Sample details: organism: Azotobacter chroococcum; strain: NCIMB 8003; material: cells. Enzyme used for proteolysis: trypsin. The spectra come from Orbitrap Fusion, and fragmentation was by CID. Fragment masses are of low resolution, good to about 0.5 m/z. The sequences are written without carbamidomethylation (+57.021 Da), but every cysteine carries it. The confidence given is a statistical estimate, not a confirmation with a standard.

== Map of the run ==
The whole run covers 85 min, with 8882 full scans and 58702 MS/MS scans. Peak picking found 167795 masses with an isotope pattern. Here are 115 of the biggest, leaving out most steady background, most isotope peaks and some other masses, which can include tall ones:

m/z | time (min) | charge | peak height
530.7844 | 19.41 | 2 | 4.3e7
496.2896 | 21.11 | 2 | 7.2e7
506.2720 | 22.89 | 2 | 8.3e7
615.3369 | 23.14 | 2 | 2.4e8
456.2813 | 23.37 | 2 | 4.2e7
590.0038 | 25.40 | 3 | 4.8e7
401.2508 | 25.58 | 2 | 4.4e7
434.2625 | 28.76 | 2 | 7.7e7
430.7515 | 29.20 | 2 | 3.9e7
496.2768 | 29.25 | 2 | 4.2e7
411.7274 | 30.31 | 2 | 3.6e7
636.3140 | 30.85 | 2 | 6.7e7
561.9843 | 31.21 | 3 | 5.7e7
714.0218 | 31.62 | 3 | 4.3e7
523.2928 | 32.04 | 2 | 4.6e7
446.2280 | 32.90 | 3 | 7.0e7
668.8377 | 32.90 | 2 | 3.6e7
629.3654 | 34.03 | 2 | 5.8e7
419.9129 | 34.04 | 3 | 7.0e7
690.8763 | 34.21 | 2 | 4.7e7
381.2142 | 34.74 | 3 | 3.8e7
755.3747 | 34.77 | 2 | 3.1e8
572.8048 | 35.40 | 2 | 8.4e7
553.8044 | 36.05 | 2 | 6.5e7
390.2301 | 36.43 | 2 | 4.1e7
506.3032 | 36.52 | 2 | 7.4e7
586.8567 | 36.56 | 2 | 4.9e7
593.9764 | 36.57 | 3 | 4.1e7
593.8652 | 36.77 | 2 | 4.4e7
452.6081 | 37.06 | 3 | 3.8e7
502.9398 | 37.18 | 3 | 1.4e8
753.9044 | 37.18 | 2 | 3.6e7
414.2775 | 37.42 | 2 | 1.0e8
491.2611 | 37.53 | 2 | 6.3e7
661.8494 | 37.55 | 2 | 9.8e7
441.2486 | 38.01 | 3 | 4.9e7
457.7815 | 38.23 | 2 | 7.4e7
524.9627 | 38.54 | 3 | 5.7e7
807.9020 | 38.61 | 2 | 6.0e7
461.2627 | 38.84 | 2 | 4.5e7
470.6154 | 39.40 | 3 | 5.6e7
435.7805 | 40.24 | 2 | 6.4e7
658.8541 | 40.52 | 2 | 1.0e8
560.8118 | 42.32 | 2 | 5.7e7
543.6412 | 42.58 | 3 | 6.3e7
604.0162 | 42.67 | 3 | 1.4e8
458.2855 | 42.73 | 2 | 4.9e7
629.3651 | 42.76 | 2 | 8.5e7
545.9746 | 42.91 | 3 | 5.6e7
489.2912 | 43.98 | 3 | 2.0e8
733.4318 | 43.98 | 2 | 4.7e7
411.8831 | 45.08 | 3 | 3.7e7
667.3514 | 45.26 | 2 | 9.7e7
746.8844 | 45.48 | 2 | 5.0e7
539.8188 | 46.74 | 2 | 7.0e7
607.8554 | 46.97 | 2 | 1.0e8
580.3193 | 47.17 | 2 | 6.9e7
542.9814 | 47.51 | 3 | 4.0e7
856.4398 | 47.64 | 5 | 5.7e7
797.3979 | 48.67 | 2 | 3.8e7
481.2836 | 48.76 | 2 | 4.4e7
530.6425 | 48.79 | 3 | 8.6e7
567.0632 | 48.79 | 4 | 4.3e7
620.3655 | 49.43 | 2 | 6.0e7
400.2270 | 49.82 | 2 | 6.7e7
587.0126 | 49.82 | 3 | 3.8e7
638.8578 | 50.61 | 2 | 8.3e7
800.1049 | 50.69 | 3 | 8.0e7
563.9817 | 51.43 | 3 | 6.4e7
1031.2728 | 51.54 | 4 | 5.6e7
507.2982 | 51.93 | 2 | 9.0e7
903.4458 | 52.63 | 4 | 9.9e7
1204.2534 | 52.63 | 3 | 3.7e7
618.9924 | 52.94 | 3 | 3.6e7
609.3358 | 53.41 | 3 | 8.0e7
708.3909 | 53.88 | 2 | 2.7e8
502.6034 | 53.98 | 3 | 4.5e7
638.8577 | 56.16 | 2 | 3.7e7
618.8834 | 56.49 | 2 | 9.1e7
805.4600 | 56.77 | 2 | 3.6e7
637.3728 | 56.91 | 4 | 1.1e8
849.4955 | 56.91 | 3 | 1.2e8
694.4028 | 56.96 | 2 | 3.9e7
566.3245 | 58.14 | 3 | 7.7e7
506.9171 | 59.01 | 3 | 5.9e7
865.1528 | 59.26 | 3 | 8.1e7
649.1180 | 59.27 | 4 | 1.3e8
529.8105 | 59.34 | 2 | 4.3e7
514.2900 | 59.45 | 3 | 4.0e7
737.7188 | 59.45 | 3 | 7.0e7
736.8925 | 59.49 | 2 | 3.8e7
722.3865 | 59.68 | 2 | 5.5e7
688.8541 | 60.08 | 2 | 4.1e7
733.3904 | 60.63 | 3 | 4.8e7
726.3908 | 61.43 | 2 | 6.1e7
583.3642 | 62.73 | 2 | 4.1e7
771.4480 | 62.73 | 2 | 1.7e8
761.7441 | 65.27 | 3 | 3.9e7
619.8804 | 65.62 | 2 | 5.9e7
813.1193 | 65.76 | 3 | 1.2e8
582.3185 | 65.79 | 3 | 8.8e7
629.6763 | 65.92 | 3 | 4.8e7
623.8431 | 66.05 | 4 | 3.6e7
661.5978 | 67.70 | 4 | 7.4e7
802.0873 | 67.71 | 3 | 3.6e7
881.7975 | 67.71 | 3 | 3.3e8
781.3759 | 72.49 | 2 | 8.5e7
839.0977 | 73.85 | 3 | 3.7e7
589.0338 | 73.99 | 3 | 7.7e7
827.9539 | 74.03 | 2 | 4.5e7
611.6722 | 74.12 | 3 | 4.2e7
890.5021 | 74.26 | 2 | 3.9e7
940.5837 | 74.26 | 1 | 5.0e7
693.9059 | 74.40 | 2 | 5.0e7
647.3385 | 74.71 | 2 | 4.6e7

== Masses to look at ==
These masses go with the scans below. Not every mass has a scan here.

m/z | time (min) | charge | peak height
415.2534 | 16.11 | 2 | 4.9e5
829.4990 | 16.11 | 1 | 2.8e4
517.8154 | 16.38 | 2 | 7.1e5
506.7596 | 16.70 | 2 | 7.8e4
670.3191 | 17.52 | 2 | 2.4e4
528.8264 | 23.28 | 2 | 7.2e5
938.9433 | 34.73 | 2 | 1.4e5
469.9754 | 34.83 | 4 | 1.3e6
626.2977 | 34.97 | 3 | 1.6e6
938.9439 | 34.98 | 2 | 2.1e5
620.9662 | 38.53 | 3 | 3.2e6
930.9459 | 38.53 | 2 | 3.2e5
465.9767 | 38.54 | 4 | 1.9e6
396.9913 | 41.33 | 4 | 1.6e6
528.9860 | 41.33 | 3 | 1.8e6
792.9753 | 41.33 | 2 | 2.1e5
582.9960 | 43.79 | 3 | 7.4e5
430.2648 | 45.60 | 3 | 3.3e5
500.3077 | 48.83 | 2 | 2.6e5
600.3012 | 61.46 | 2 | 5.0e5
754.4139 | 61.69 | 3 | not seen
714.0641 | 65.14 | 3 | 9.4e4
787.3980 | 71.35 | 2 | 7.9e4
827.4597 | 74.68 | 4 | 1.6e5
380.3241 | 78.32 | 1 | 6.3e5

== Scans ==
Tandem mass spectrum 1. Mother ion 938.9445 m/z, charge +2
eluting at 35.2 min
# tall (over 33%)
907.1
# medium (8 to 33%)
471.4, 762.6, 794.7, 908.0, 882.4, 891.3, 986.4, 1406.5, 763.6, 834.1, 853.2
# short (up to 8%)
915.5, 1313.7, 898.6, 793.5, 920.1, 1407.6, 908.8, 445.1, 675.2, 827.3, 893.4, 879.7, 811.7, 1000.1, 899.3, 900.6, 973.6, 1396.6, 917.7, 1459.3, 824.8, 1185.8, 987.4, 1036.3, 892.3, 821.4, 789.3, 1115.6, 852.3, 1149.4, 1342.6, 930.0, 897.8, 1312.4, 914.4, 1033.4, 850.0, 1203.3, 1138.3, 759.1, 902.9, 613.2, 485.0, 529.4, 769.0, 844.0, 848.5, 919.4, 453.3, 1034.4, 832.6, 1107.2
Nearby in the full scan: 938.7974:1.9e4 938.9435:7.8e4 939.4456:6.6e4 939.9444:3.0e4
Assignment: SSDKM[Oxidation]YYSHSGFPGGIK [0.99]
Ion assignments: y5-H2O = 453.3; y5 = 471.4; y7 = 675.2; y8 = 762.6; y8 isotope = 763.6; y14^2+ = 794.7; y9-NH3 = 882.4; b7 = 891.3; b7 isotope = 892.3; y9 = 899.3; y10 = 986.4; y10 isotope = 987.4; b9 = 1115.6; y11 = 1149.4; b12 = 1406.5; b12 isotope = 1407.6

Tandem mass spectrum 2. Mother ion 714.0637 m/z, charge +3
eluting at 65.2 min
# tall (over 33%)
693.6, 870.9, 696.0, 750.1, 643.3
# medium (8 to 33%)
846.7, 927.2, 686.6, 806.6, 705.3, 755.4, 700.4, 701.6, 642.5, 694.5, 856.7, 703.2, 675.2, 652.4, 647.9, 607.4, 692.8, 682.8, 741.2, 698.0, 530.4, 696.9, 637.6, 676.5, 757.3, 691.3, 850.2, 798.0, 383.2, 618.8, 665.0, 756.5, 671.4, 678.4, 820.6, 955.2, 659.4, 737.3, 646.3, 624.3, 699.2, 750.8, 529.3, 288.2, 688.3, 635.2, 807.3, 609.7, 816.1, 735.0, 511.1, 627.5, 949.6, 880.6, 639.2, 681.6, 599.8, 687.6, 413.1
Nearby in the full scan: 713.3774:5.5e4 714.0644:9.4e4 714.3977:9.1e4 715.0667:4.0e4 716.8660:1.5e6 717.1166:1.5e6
Assignment: DATLQIITPKDEEGVEIIR [0.99]
Ion assignments: b3 or y2 = 288.2; b5 = 529.3; y4 or y9^2+ = 530.4; b6 = 642.5; y11^2+ = 643.3; y6 = 686.6; y6 isotope = 687.6; y12^2+ = 693.6; y13^2+ = 750.1; b8 = 856.7; y15^2+ or b16^2+ = 870.9; y16^2+ or b17^2+ = 927.2

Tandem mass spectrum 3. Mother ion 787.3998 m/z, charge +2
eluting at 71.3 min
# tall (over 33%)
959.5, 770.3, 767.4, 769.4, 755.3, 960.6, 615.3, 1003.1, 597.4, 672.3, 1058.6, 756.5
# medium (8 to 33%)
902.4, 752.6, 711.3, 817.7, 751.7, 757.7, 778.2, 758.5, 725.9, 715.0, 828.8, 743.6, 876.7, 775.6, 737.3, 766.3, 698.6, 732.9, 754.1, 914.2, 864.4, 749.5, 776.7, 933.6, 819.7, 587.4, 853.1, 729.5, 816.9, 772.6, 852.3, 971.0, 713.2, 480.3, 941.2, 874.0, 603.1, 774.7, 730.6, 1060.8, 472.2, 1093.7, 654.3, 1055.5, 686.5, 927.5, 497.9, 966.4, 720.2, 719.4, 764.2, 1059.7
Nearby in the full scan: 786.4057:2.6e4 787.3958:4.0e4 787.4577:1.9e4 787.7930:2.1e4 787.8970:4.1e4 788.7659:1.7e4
Assignment: DSVTLVGFGTFM[Oxidation]QR [0.99]
Ion assignments: y8^2+ = 480.3; a6 = 587.4; y4 or b6-H2O = 597.4; b6 = 615.3; b7-H2O = 654.3; b7 = 672.3; y12^2+ = 686.5; y6 = 755.3; prec-H2O^2+ = 778.2; y7 = 902.4; y8 = 959.5; y8 isotope = 960.6; y9 = 1058.6; y9 isotope = 1059.7

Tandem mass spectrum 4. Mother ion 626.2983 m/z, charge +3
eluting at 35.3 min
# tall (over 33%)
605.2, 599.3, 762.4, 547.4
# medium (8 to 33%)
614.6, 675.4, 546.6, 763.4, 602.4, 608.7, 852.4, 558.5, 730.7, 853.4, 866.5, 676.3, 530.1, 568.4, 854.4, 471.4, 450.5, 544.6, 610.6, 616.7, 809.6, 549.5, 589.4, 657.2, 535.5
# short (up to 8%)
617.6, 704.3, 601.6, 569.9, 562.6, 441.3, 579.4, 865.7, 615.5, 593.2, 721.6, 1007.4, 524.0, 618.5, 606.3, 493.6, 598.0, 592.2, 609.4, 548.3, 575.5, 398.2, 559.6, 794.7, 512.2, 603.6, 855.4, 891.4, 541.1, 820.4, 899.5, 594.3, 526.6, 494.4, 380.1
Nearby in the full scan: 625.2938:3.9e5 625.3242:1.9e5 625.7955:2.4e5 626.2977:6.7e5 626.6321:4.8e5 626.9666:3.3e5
The same neutral mass as scan 1, in a different charge state and at about the same time. Recurring here: scan 1's b7, y5, y7, y8 and y9.
Assignment: SSDKM[Oxidation]YYSHSGFPGGIK [0.99]
Ion assignments: y9^2+ = 450.5; y5 = 471.4; y14^3+ = 530.1; b9-H2O^2+ = 549.5; b9^2+ = 558.5; y15^3+ = 568.4; y11^2+ = 575.5; y12^2+ = 657.2; y7 = 675.4; y7 isotope = 676.3; y13^2+ = 730.7; y8 = 762.4; y8 isotope = 763.4; b15^2+ = 809.6; b7 = 891.4; y9 = 899.5

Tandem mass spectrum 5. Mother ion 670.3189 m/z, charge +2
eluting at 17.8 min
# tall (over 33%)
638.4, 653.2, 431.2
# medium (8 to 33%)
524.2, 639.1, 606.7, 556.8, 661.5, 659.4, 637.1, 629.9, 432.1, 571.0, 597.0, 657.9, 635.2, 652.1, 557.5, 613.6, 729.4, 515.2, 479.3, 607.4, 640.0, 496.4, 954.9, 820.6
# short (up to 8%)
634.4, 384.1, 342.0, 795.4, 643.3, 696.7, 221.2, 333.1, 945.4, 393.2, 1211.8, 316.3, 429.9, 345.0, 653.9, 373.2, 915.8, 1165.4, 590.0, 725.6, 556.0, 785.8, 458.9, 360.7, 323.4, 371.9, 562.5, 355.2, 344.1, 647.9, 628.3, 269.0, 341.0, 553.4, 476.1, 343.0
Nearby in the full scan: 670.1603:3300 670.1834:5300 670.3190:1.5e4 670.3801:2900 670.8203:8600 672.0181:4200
Assignment: no peptide assigned

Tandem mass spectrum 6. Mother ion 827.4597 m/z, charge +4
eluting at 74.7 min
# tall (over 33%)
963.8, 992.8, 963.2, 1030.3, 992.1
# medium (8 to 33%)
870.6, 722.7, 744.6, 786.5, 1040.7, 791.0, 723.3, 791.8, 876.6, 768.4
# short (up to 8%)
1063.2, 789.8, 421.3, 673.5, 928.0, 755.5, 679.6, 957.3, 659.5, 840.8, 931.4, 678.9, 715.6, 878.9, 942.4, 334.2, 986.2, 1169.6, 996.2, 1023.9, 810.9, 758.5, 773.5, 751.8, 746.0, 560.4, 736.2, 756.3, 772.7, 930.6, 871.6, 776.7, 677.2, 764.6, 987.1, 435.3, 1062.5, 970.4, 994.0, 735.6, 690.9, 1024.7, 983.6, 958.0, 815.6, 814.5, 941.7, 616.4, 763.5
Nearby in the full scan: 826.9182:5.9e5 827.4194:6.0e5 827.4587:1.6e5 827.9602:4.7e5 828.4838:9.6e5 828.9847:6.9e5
Assignment: GYLSPYFINKPDTMVAELDNPLLLLVDKK [0.90]
Ion assignments: b3 = 334.2; b4 = 421.3; y6 = 715.6; y14^2+ = 791.0; b14^2+ = 814.5; y23^3+ = 876.6; y25^3+ = 963.2; b17^2+ = 963.8; y26^3+ = 992.1; y19^2+ = 1062.5

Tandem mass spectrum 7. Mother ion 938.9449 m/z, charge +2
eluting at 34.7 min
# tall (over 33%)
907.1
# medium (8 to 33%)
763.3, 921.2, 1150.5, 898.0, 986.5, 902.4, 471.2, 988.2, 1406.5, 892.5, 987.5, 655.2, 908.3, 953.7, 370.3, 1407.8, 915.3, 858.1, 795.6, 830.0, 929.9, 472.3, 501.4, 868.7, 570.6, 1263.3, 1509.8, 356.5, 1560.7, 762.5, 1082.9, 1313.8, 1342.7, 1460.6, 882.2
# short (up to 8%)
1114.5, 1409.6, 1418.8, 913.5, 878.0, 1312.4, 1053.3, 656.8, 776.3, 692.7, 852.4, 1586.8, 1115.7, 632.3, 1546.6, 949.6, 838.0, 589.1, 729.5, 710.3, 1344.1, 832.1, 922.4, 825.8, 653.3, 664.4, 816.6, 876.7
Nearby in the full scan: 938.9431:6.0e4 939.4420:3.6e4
Same precursor as scan 1. Recurring here: scan 1's b12, y5, y8 and y10.
Assignment: SSDKM[Oxidation]YYSHSGFPGGIK [0.90]
Ion assignments: y5 = 471.2; y12^2+ = 656.8; b6-H2O = 710.3; y8 = 762.5; prec-H2O^2+ = 929.9; y10 = 986.5; y10 isotope = 987.5; b12 = 1406.5; b14 = 1560.7

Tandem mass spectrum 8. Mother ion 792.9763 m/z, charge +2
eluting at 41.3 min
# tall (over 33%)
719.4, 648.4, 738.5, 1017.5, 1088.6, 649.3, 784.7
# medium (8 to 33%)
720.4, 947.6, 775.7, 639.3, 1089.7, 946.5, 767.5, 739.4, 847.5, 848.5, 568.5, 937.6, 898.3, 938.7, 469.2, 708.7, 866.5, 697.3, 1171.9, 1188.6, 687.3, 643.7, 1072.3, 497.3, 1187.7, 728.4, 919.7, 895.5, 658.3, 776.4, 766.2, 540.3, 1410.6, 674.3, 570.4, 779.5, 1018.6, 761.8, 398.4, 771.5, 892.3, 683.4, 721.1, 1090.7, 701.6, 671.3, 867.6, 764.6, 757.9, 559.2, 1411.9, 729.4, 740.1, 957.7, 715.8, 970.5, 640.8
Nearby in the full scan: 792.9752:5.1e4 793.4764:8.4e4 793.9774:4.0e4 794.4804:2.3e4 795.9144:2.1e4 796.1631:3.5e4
Assignment: GIVKVAAVKAPGFGDR [0.99]
Ion assignments: b4 = 398.4; b5 = 497.3; b6 = 568.5; b7 = 639.3; y6 = 648.4; y13^2+ = 658.3; y7 = 719.4; y7 isotope = 720.4; b8 = 738.5; b8 isotope = 739.4; y15^2+ = 764.6; y8 = 847.5; b9 = 866.5; b9 isotope = 867.6; b10-H2O = 919.7; b10 = 937.6; y9 = 946.5; y10 = 1017.5; y10 isotope = 1018.6; y11 = 1088.6; y11 isotope = 1089.7; y12 = 1187.7

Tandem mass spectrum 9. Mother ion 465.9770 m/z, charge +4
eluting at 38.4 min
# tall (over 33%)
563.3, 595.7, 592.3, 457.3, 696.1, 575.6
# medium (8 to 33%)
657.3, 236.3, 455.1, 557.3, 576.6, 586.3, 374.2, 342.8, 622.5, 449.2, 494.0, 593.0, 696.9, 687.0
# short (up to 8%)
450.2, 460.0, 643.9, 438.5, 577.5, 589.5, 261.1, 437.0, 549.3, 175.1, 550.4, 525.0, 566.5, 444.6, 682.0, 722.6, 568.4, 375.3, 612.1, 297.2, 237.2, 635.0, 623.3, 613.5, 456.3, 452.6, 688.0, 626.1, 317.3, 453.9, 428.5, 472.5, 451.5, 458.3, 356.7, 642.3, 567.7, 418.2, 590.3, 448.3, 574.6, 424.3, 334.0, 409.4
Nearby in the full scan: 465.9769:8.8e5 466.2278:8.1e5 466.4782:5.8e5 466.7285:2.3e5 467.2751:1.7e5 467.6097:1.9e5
Assignment: SSDKMYYSHSGFPGGIK [0.99]
Ion assignments: b2 = 175.1; y5^2+ = 236.3; y3 = 317.3; y4 = 374.2; y4 isotope = 375.3; b4 = 418.2; y10^2+ = 494.0; b5 = 549.3; y15^3+ = 563.3; y11^2+ = 575.6; y16^3+ = 592.3; b11^2+ = 622.5; y12^2+ or y7-H2O = 657.3; b12-H2O^2+ = 687.0; b12^2+ = 696.1

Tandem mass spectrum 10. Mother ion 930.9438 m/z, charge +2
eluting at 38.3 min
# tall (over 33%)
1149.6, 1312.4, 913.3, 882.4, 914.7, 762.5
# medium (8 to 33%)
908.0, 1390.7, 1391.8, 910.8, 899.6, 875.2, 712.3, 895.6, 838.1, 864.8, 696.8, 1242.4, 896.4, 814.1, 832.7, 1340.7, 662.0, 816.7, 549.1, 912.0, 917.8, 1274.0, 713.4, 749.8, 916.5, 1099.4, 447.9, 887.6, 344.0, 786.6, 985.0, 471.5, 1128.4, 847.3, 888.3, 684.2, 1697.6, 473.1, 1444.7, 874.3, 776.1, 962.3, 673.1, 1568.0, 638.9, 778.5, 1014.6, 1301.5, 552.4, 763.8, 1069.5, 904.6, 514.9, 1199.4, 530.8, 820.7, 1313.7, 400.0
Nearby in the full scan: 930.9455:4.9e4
Against scan 4, this peptide measures about 16.00 Da lighter. Recurring here: that scan's y5, y8 and y9. Shifted by that mass: scan 4's b7 to 875.2.
Assignment: SSDKMYYSHSGFPGGIK [0.99]
Ion assignments: y5 = 471.5; b5 = 549.1; b6 = 712.3; y8 = 762.5; y14^2+ = 786.6; a7 = 847.3; b7 = 875.2; y9-NH3 = 882.4; y16^2+ = 887.6; y9 = 899.6; b8 = 962.3; b9 = 1099.4; y11 = 1149.6; y12 = 1312.4; b12 = 1390.7; b12 isotope = 1391.8

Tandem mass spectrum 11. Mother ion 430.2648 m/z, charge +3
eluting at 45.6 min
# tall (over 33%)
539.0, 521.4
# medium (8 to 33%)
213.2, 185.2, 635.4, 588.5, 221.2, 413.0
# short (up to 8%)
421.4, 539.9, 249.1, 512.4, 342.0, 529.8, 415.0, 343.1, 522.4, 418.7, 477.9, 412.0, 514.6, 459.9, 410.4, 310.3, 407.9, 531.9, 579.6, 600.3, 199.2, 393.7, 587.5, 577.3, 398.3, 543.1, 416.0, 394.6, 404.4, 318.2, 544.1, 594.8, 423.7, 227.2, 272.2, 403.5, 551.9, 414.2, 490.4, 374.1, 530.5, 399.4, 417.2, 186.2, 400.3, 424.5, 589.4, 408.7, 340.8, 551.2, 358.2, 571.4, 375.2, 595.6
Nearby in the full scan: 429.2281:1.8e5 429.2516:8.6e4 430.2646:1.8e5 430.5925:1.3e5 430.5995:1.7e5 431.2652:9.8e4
Assignment: LVEIEALKFAR [0.50] or other [0.50]
Ion assignments: a2 = 185.2; b2 = 213.2; y4 = 521.4; y9^2+ = 539.0; y10^2+ = 588.5

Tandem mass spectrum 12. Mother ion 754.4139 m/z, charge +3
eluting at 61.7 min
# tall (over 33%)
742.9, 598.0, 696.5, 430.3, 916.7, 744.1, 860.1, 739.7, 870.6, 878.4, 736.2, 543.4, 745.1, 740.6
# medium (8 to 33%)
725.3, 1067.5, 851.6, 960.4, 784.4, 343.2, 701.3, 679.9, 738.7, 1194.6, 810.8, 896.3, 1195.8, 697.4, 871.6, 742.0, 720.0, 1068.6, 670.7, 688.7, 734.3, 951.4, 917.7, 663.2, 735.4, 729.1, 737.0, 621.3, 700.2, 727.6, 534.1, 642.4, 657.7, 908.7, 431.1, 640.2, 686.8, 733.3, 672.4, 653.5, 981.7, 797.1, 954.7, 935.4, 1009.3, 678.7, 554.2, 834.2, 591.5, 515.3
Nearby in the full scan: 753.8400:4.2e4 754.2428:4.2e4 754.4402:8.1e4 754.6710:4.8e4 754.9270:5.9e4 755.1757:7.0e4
Assignment: RTNIGQNPGEPNLLDVISPAR [0.90]
Ion assignments: y3 = 343.2; y4 = 430.3; y4 isotope = 431.1; y5 = 543.4; y11^2+ = 598.0; y6 = 642.4; b13^2+ = 696.5; y14^2+ = 739.7; b7 = 784.4; b16^2+ = 860.1; y8 = 870.6; y8 isotope = 871.6; b17^2+ = 916.7; b10 = 1067.5; b10 isotope = 1068.6; y11 = 1194.6

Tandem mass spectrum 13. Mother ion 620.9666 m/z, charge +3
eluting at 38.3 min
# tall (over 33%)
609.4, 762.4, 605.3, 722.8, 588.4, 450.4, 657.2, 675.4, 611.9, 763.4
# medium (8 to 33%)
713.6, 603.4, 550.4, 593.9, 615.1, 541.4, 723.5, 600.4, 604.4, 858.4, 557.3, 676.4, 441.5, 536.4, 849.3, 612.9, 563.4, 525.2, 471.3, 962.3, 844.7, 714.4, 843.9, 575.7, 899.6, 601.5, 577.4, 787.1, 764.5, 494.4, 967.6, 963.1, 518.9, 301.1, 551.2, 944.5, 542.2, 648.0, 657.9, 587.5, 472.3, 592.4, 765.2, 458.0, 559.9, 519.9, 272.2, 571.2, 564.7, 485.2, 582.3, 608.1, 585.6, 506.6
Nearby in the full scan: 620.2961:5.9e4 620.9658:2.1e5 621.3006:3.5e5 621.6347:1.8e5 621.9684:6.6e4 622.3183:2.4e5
Same neutral mass as scan 10, in a different charge state and at about the same time. Shared peaks include that scan's b8, y5, y8 and y9.
Assignment: SSDKMYYSHSGFPGGIK [0.99]
Ion assignments: b3-H2O = 272.2; y9^2+ = 450.4; y5 = 471.3; b9^2+ = 550.4; b10^2+ = 593.9; y6-H2O = 600.4; prec-H2O^3+ = 615.1; y12^2+ = 657.2; y7 = 675.4; y13^2+ = 722.8; y8 = 762.4; y8 isotope = 763.4; y15^2+ = 843.9; y9 = 899.6; b8 = 962.3

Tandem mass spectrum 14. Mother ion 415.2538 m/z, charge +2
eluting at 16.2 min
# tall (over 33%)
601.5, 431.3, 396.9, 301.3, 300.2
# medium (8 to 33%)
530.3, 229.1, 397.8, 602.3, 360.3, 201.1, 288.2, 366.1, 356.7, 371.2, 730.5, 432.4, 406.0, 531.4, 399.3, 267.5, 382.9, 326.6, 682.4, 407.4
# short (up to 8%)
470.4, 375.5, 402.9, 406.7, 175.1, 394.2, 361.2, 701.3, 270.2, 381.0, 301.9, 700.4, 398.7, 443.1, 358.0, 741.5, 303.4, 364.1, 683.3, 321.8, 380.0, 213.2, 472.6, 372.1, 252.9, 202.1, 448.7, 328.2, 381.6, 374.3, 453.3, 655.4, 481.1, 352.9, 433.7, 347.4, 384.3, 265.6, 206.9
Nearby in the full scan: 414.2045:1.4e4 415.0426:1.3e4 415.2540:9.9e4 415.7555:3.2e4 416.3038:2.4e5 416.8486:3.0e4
Assignment: VEAVAGKR [0.99]
Ion assignments: y1 = 175.1; a2 = 201.1; b2 = 229.1; b3 = 300.2; y6^2+ = 301.3; y3 = 360.3; y3 isotope = 361.2; a4 = 371.2; b4 = 399.3; y4 = 431.3; y4 isotope = 432.4; b5 = 470.4; y5 = 530.3; y5 isotope = 531.4; y6 = 601.5; y6 isotope = 602.3; b7 = 655.4; y7 = 730.5

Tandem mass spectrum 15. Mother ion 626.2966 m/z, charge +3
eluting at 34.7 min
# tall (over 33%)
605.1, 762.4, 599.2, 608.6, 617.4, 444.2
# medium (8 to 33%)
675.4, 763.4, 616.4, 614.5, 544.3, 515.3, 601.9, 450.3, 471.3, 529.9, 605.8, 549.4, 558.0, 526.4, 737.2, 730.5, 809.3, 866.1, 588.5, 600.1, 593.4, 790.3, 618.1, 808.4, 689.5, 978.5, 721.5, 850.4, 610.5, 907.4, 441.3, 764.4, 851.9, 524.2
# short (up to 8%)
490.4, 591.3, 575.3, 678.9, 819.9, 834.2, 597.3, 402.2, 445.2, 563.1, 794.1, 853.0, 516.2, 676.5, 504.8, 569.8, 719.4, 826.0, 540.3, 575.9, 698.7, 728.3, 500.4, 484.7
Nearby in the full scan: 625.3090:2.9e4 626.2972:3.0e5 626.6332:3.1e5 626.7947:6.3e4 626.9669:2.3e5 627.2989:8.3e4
The same precursor as scan 4. The peaks in common include that scan's b15^2+, y5, y7, y8, y9^2+, y11^2+ and y13^2+.
Assignment: SSDKM[Oxidation]YYSHSGFPGGIK [0.99]
Ion assignments: y9^2+ = 450.3; y5 = 471.3; b9-H2O^2+ = 549.4; y11^2+ = 575.3; b10^2+ = 601.9; y7 = 675.4; y7 isotope = 676.5; b6 = 728.3; y13^2+ = 730.5; y8 = 762.4; y8 isotope = 763.4; b15^2+ = 809.3; y15^2+ = 851.9; b16^2+ = 866.1; b8 = 978.5

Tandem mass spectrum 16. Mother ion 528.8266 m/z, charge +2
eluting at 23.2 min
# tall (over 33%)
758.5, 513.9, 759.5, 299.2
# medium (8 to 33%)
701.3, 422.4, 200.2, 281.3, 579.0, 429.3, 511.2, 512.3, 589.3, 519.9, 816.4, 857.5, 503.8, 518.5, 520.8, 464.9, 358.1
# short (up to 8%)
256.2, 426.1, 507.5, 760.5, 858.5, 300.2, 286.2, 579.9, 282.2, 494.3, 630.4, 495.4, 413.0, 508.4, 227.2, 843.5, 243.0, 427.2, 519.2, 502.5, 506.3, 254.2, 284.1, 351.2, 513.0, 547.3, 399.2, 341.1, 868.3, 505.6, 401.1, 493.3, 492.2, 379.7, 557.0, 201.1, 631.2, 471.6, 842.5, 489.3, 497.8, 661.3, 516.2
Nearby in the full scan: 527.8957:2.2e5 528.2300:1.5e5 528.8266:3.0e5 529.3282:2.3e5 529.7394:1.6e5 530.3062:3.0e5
Assignment: AKVPGFRPGK [0.95]
Ion assignments: b2 = 200.2; b3-H2O = 281.3; b3 = 299.2; y8^2+ = 429.3; prec-H2O^2+ = 519.9; y6 = 661.3; y7 = 758.5; y7 isotope = 759.5; y8 = 857.5; y8 isotope = 858.5

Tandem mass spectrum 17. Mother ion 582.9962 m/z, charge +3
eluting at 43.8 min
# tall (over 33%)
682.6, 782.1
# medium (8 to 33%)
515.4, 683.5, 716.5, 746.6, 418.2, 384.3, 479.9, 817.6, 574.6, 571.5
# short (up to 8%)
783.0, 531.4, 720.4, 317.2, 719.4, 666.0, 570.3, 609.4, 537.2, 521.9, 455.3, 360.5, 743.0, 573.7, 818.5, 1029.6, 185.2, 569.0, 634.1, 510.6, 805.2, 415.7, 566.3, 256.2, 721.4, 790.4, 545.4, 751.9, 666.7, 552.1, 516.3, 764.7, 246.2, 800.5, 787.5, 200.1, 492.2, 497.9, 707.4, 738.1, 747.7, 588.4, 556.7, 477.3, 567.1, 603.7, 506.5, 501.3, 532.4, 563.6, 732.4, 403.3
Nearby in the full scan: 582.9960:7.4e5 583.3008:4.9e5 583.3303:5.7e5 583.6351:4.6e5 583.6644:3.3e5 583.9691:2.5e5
Assignment: LAAQPALEDRAPLPER [0.99]
Ion assignments: b2 = 185.2; b3 = 256.2; b4 = 384.3; y8^2+ = 477.3; b11^2+ = 569.0; y11^2+ = 634.1; y12^2+ or y6 = 682.6; y13^2+ = 746.6; y14^2+ = 782.1; y15^2+ = 817.6

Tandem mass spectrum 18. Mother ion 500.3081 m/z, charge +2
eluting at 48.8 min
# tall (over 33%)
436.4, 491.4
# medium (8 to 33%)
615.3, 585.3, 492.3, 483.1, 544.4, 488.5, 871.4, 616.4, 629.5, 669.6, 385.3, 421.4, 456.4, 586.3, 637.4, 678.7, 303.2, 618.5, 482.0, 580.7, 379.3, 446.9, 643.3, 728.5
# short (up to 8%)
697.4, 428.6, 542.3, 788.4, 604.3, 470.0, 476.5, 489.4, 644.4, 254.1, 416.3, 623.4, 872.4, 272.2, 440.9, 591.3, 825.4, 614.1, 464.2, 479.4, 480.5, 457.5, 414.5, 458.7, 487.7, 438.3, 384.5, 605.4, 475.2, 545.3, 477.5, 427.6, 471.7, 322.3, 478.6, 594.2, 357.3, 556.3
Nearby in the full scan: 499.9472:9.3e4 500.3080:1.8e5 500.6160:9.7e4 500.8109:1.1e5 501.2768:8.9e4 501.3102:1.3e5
Assignment: GTLLAQLQR [0.99]
Ion assignments: b3-H2O = 254.1; b3 = 272.2; y2 = 303.2; a4 = 357.3; b4 = 385.3; y3 = 416.3; y7^2+ = 421.4; b5-H2O = 438.3; b5 = 456.4; prec-H2O^2+ = 491.4; y4 = 544.4; y4 isotope = 545.3; y5 = 615.3; y5 isotope = 616.4; b7 = 697.4; y6 = 728.5

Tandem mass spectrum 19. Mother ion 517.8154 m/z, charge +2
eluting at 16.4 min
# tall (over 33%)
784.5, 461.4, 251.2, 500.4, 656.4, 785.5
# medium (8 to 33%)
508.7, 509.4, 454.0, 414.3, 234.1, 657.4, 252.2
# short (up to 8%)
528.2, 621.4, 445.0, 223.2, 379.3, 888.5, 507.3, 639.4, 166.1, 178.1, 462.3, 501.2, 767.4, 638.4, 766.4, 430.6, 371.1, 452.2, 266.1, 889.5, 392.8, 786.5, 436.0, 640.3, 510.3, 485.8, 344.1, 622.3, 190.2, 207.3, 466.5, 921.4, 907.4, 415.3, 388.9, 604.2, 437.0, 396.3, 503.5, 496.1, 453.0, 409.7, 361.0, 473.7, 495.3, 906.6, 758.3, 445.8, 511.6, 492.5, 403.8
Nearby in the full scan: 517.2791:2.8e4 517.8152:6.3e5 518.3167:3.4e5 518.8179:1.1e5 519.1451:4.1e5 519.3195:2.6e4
Assignment: LHKQNPGLK [0.99]
Ion assignments: a2 = 223.2; b2-NH3 = 234.1; b2 = 251.2; b3 = 379.3; y7^2+ = 392.8; y4 = 414.3; y4 isotope = 415.3; y8^2+ = 461.4; b4 = 507.3; prec-H2O^2+ = 508.7; b5 = 621.4; b5 isotope = 622.3; y6-H2O = 638.4; y6-NH3 = 639.4; y6-NH3 isotope = 640.3; y6 = 656.4; y6 isotope = 657.4; y7-NH3 = 767.4; y7 = 784.5; y7 isotope = 785.5; b8 = 888.5; b8 isotope = 889.5

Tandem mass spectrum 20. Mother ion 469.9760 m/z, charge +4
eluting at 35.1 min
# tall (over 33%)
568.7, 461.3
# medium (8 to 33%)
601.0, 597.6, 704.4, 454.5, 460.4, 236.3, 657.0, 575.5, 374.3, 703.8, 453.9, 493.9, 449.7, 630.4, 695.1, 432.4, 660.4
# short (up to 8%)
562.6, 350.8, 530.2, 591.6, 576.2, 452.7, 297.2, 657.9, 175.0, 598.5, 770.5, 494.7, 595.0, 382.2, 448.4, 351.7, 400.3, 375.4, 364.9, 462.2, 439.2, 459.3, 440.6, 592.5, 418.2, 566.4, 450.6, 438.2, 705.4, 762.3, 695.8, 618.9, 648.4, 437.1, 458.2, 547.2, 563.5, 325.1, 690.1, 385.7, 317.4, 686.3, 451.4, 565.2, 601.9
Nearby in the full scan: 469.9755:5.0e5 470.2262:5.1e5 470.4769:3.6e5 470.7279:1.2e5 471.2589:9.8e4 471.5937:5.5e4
Same neutral mass as scan 4, in a different charge state and at about the same time. The peaks in common include that scan's y8, y11^2+, y12^2+ and y15^3+.
Assignment: SSDKM[Oxidation]YYSHSGFPGGIK [0.99]
Ion assignments: b2 = 175.0; y5^2+ = 236.3; y3 = 317.4; y4 = 374.3; y4 isotope = 375.4; b4 = 418.2; y10^2+ = 493.9; b5 = 565.2; y15^3+ = 568.7; y11^2+ = 575.5; y16^3+ = 597.6; b11^2+ = 630.4; y12^2+ = 657.0; b12-H2O^2+ = 695.1; b12^2+ = 703.8; y8 = 762.3

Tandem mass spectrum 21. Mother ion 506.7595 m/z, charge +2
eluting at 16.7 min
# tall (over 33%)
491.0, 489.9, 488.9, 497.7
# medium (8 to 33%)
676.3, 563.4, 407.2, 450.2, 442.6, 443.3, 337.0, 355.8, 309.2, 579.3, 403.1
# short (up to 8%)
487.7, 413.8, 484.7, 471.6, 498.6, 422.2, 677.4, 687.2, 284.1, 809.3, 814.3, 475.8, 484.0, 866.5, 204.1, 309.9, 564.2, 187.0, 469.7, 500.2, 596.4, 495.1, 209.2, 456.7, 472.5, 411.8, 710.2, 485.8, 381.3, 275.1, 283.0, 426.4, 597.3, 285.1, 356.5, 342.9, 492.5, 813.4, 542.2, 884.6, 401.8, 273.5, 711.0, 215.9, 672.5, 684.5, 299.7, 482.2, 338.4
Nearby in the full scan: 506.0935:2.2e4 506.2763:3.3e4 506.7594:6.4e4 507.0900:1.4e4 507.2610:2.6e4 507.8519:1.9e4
Assignment: GAAHICQAGK [0.99]
Ion assignments: y2-NH3 = 187.0; y2 = 204.1; y3 = 275.1; a4 = 309.2; b4 = 337.0; y4 = 403.1; y7^2+ = 407.2; y8^2+ = 442.6; b5 = 450.2; prec-H2O^2+ = 497.7; y5 = 563.4; y5 isotope = 564.2; y6 = 676.3; y6 isotope = 677.4; b8 = 809.3; y7 = 813.4

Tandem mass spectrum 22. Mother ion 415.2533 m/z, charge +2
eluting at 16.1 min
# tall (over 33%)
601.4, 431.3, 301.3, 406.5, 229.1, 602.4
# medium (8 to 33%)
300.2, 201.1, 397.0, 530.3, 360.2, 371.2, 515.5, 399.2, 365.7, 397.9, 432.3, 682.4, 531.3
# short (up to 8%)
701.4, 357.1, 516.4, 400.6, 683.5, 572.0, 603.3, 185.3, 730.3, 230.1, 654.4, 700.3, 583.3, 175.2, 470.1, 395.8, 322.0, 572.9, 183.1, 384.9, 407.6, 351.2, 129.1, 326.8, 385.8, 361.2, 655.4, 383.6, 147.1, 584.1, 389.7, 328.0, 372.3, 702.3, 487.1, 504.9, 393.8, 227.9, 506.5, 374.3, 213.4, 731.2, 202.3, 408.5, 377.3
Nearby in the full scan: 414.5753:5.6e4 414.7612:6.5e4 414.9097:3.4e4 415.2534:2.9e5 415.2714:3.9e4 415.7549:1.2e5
The same precursor as scan 14 and at about the same time. The peaks in common include that scan's b4, b7, y1, y3, y4, y5, y6 and y6^2+.
Assignment: VEAVAGKR [0.99]
Ion assignments: y1 = 175.2; a2 = 201.1; b2 = 229.1; b3 = 300.2; y6^2+ = 301.3; y3 = 360.2; y3 isotope = 361.2; y7^2+ = 365.7; a4 = 371.2; b4 = 399.2; prec-H2O^2+ = 406.5; y4 = 431.3; y4 isotope = 432.3; y5 = 530.3; y5 isotope = 531.3; y6 = 601.4; y6 isotope = 602.4; b7 = 655.4

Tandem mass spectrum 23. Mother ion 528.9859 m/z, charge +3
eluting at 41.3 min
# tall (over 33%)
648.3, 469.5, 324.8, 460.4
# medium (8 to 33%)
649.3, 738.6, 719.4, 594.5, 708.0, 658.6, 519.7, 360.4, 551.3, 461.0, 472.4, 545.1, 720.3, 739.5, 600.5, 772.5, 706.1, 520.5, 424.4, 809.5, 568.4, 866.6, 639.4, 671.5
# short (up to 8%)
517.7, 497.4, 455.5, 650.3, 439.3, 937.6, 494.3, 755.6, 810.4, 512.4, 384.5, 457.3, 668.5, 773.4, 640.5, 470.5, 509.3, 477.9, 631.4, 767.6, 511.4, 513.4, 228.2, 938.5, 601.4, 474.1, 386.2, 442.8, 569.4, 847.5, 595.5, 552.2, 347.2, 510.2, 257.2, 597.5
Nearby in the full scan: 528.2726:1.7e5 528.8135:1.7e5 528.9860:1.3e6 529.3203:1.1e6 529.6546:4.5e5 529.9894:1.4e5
Same neutral mass as scan 8, in a different charge state and at about the same time. The peaks in common include scan 8's b7, b8, b9, b10, y6, y7, y8 and y13^2+.
Assignment: GIVKVAAVKAPGFGDR [0.99]
Ion assignments: y6^2+ = 324.8; y3 = 347.2; y7^2+ = 360.4; y8^2+ = 424.4; b10-H2O^2+ = 460.4; b10^2+ = 469.5; y14^3+ = 472.4; y4 = 494.3; b5 = 497.4; y11^2+ = 545.1; y5 = 551.3; y5 isotope = 552.2; b6 = 568.4; b6 isotope = 569.4; y12^2+ = 594.5; b7 = 639.4; y6 = 648.3; y6 isotope = 649.3; y13^2+ = 658.6; b15^2+ = 706.1; y14^2+ = 708.0; y7 = 719.4; y7 isotope = 720.3; b8 = 738.6; b8 isotope = 739.5; y8 = 847.5; b9 = 866.6; b10 = 937.6; b10 isotope = 938.5

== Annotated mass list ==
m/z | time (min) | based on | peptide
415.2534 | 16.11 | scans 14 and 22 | VEAVAGKR
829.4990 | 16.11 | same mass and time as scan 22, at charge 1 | VEAVAGKR
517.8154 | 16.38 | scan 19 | LHKQNPGLK
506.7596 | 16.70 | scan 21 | GAAHICQAGK
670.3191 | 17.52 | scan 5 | unlabelled
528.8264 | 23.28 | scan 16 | AKVPGFRPGK
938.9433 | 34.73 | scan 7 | SSDKM[Oxidation]YYSHSGFPGGIK
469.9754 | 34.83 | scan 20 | SSDKM[Oxidation]YYSHSGFPGGIK
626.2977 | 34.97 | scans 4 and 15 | SSDKM[Oxidation]YYSHSGFPGGIK
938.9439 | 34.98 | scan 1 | SSDKM[Oxidation]YYSHSGFPGGIK
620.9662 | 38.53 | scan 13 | SSDKMYYSHSGFPGGIK
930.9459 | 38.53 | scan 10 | SSDKMYYSHSGFPGGIK
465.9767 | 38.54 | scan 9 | SSDKMYYSHSGFPGGIK
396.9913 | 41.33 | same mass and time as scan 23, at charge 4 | GIVKVAAVKAPGFGDR
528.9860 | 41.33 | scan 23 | GIVKVAAVKAPGFGDR
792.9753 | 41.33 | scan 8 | GIVKVAAVKAPGFGDR
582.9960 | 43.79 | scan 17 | LAAQPALEDRAPLPER
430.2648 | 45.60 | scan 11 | LVEIEALKFAR (uncertain)
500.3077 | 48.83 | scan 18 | GTLLAQLQR
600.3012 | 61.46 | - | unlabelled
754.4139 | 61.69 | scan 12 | RTNIGQNPGEPNLLDVISPAR
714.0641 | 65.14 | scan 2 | DATLQIITPKDEEGVEIIR
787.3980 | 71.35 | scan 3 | DSVTLVGFGTFM[Oxidation]QR
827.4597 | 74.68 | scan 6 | GYLSPYFINKPDTMVAELDNPLLLLVDKK
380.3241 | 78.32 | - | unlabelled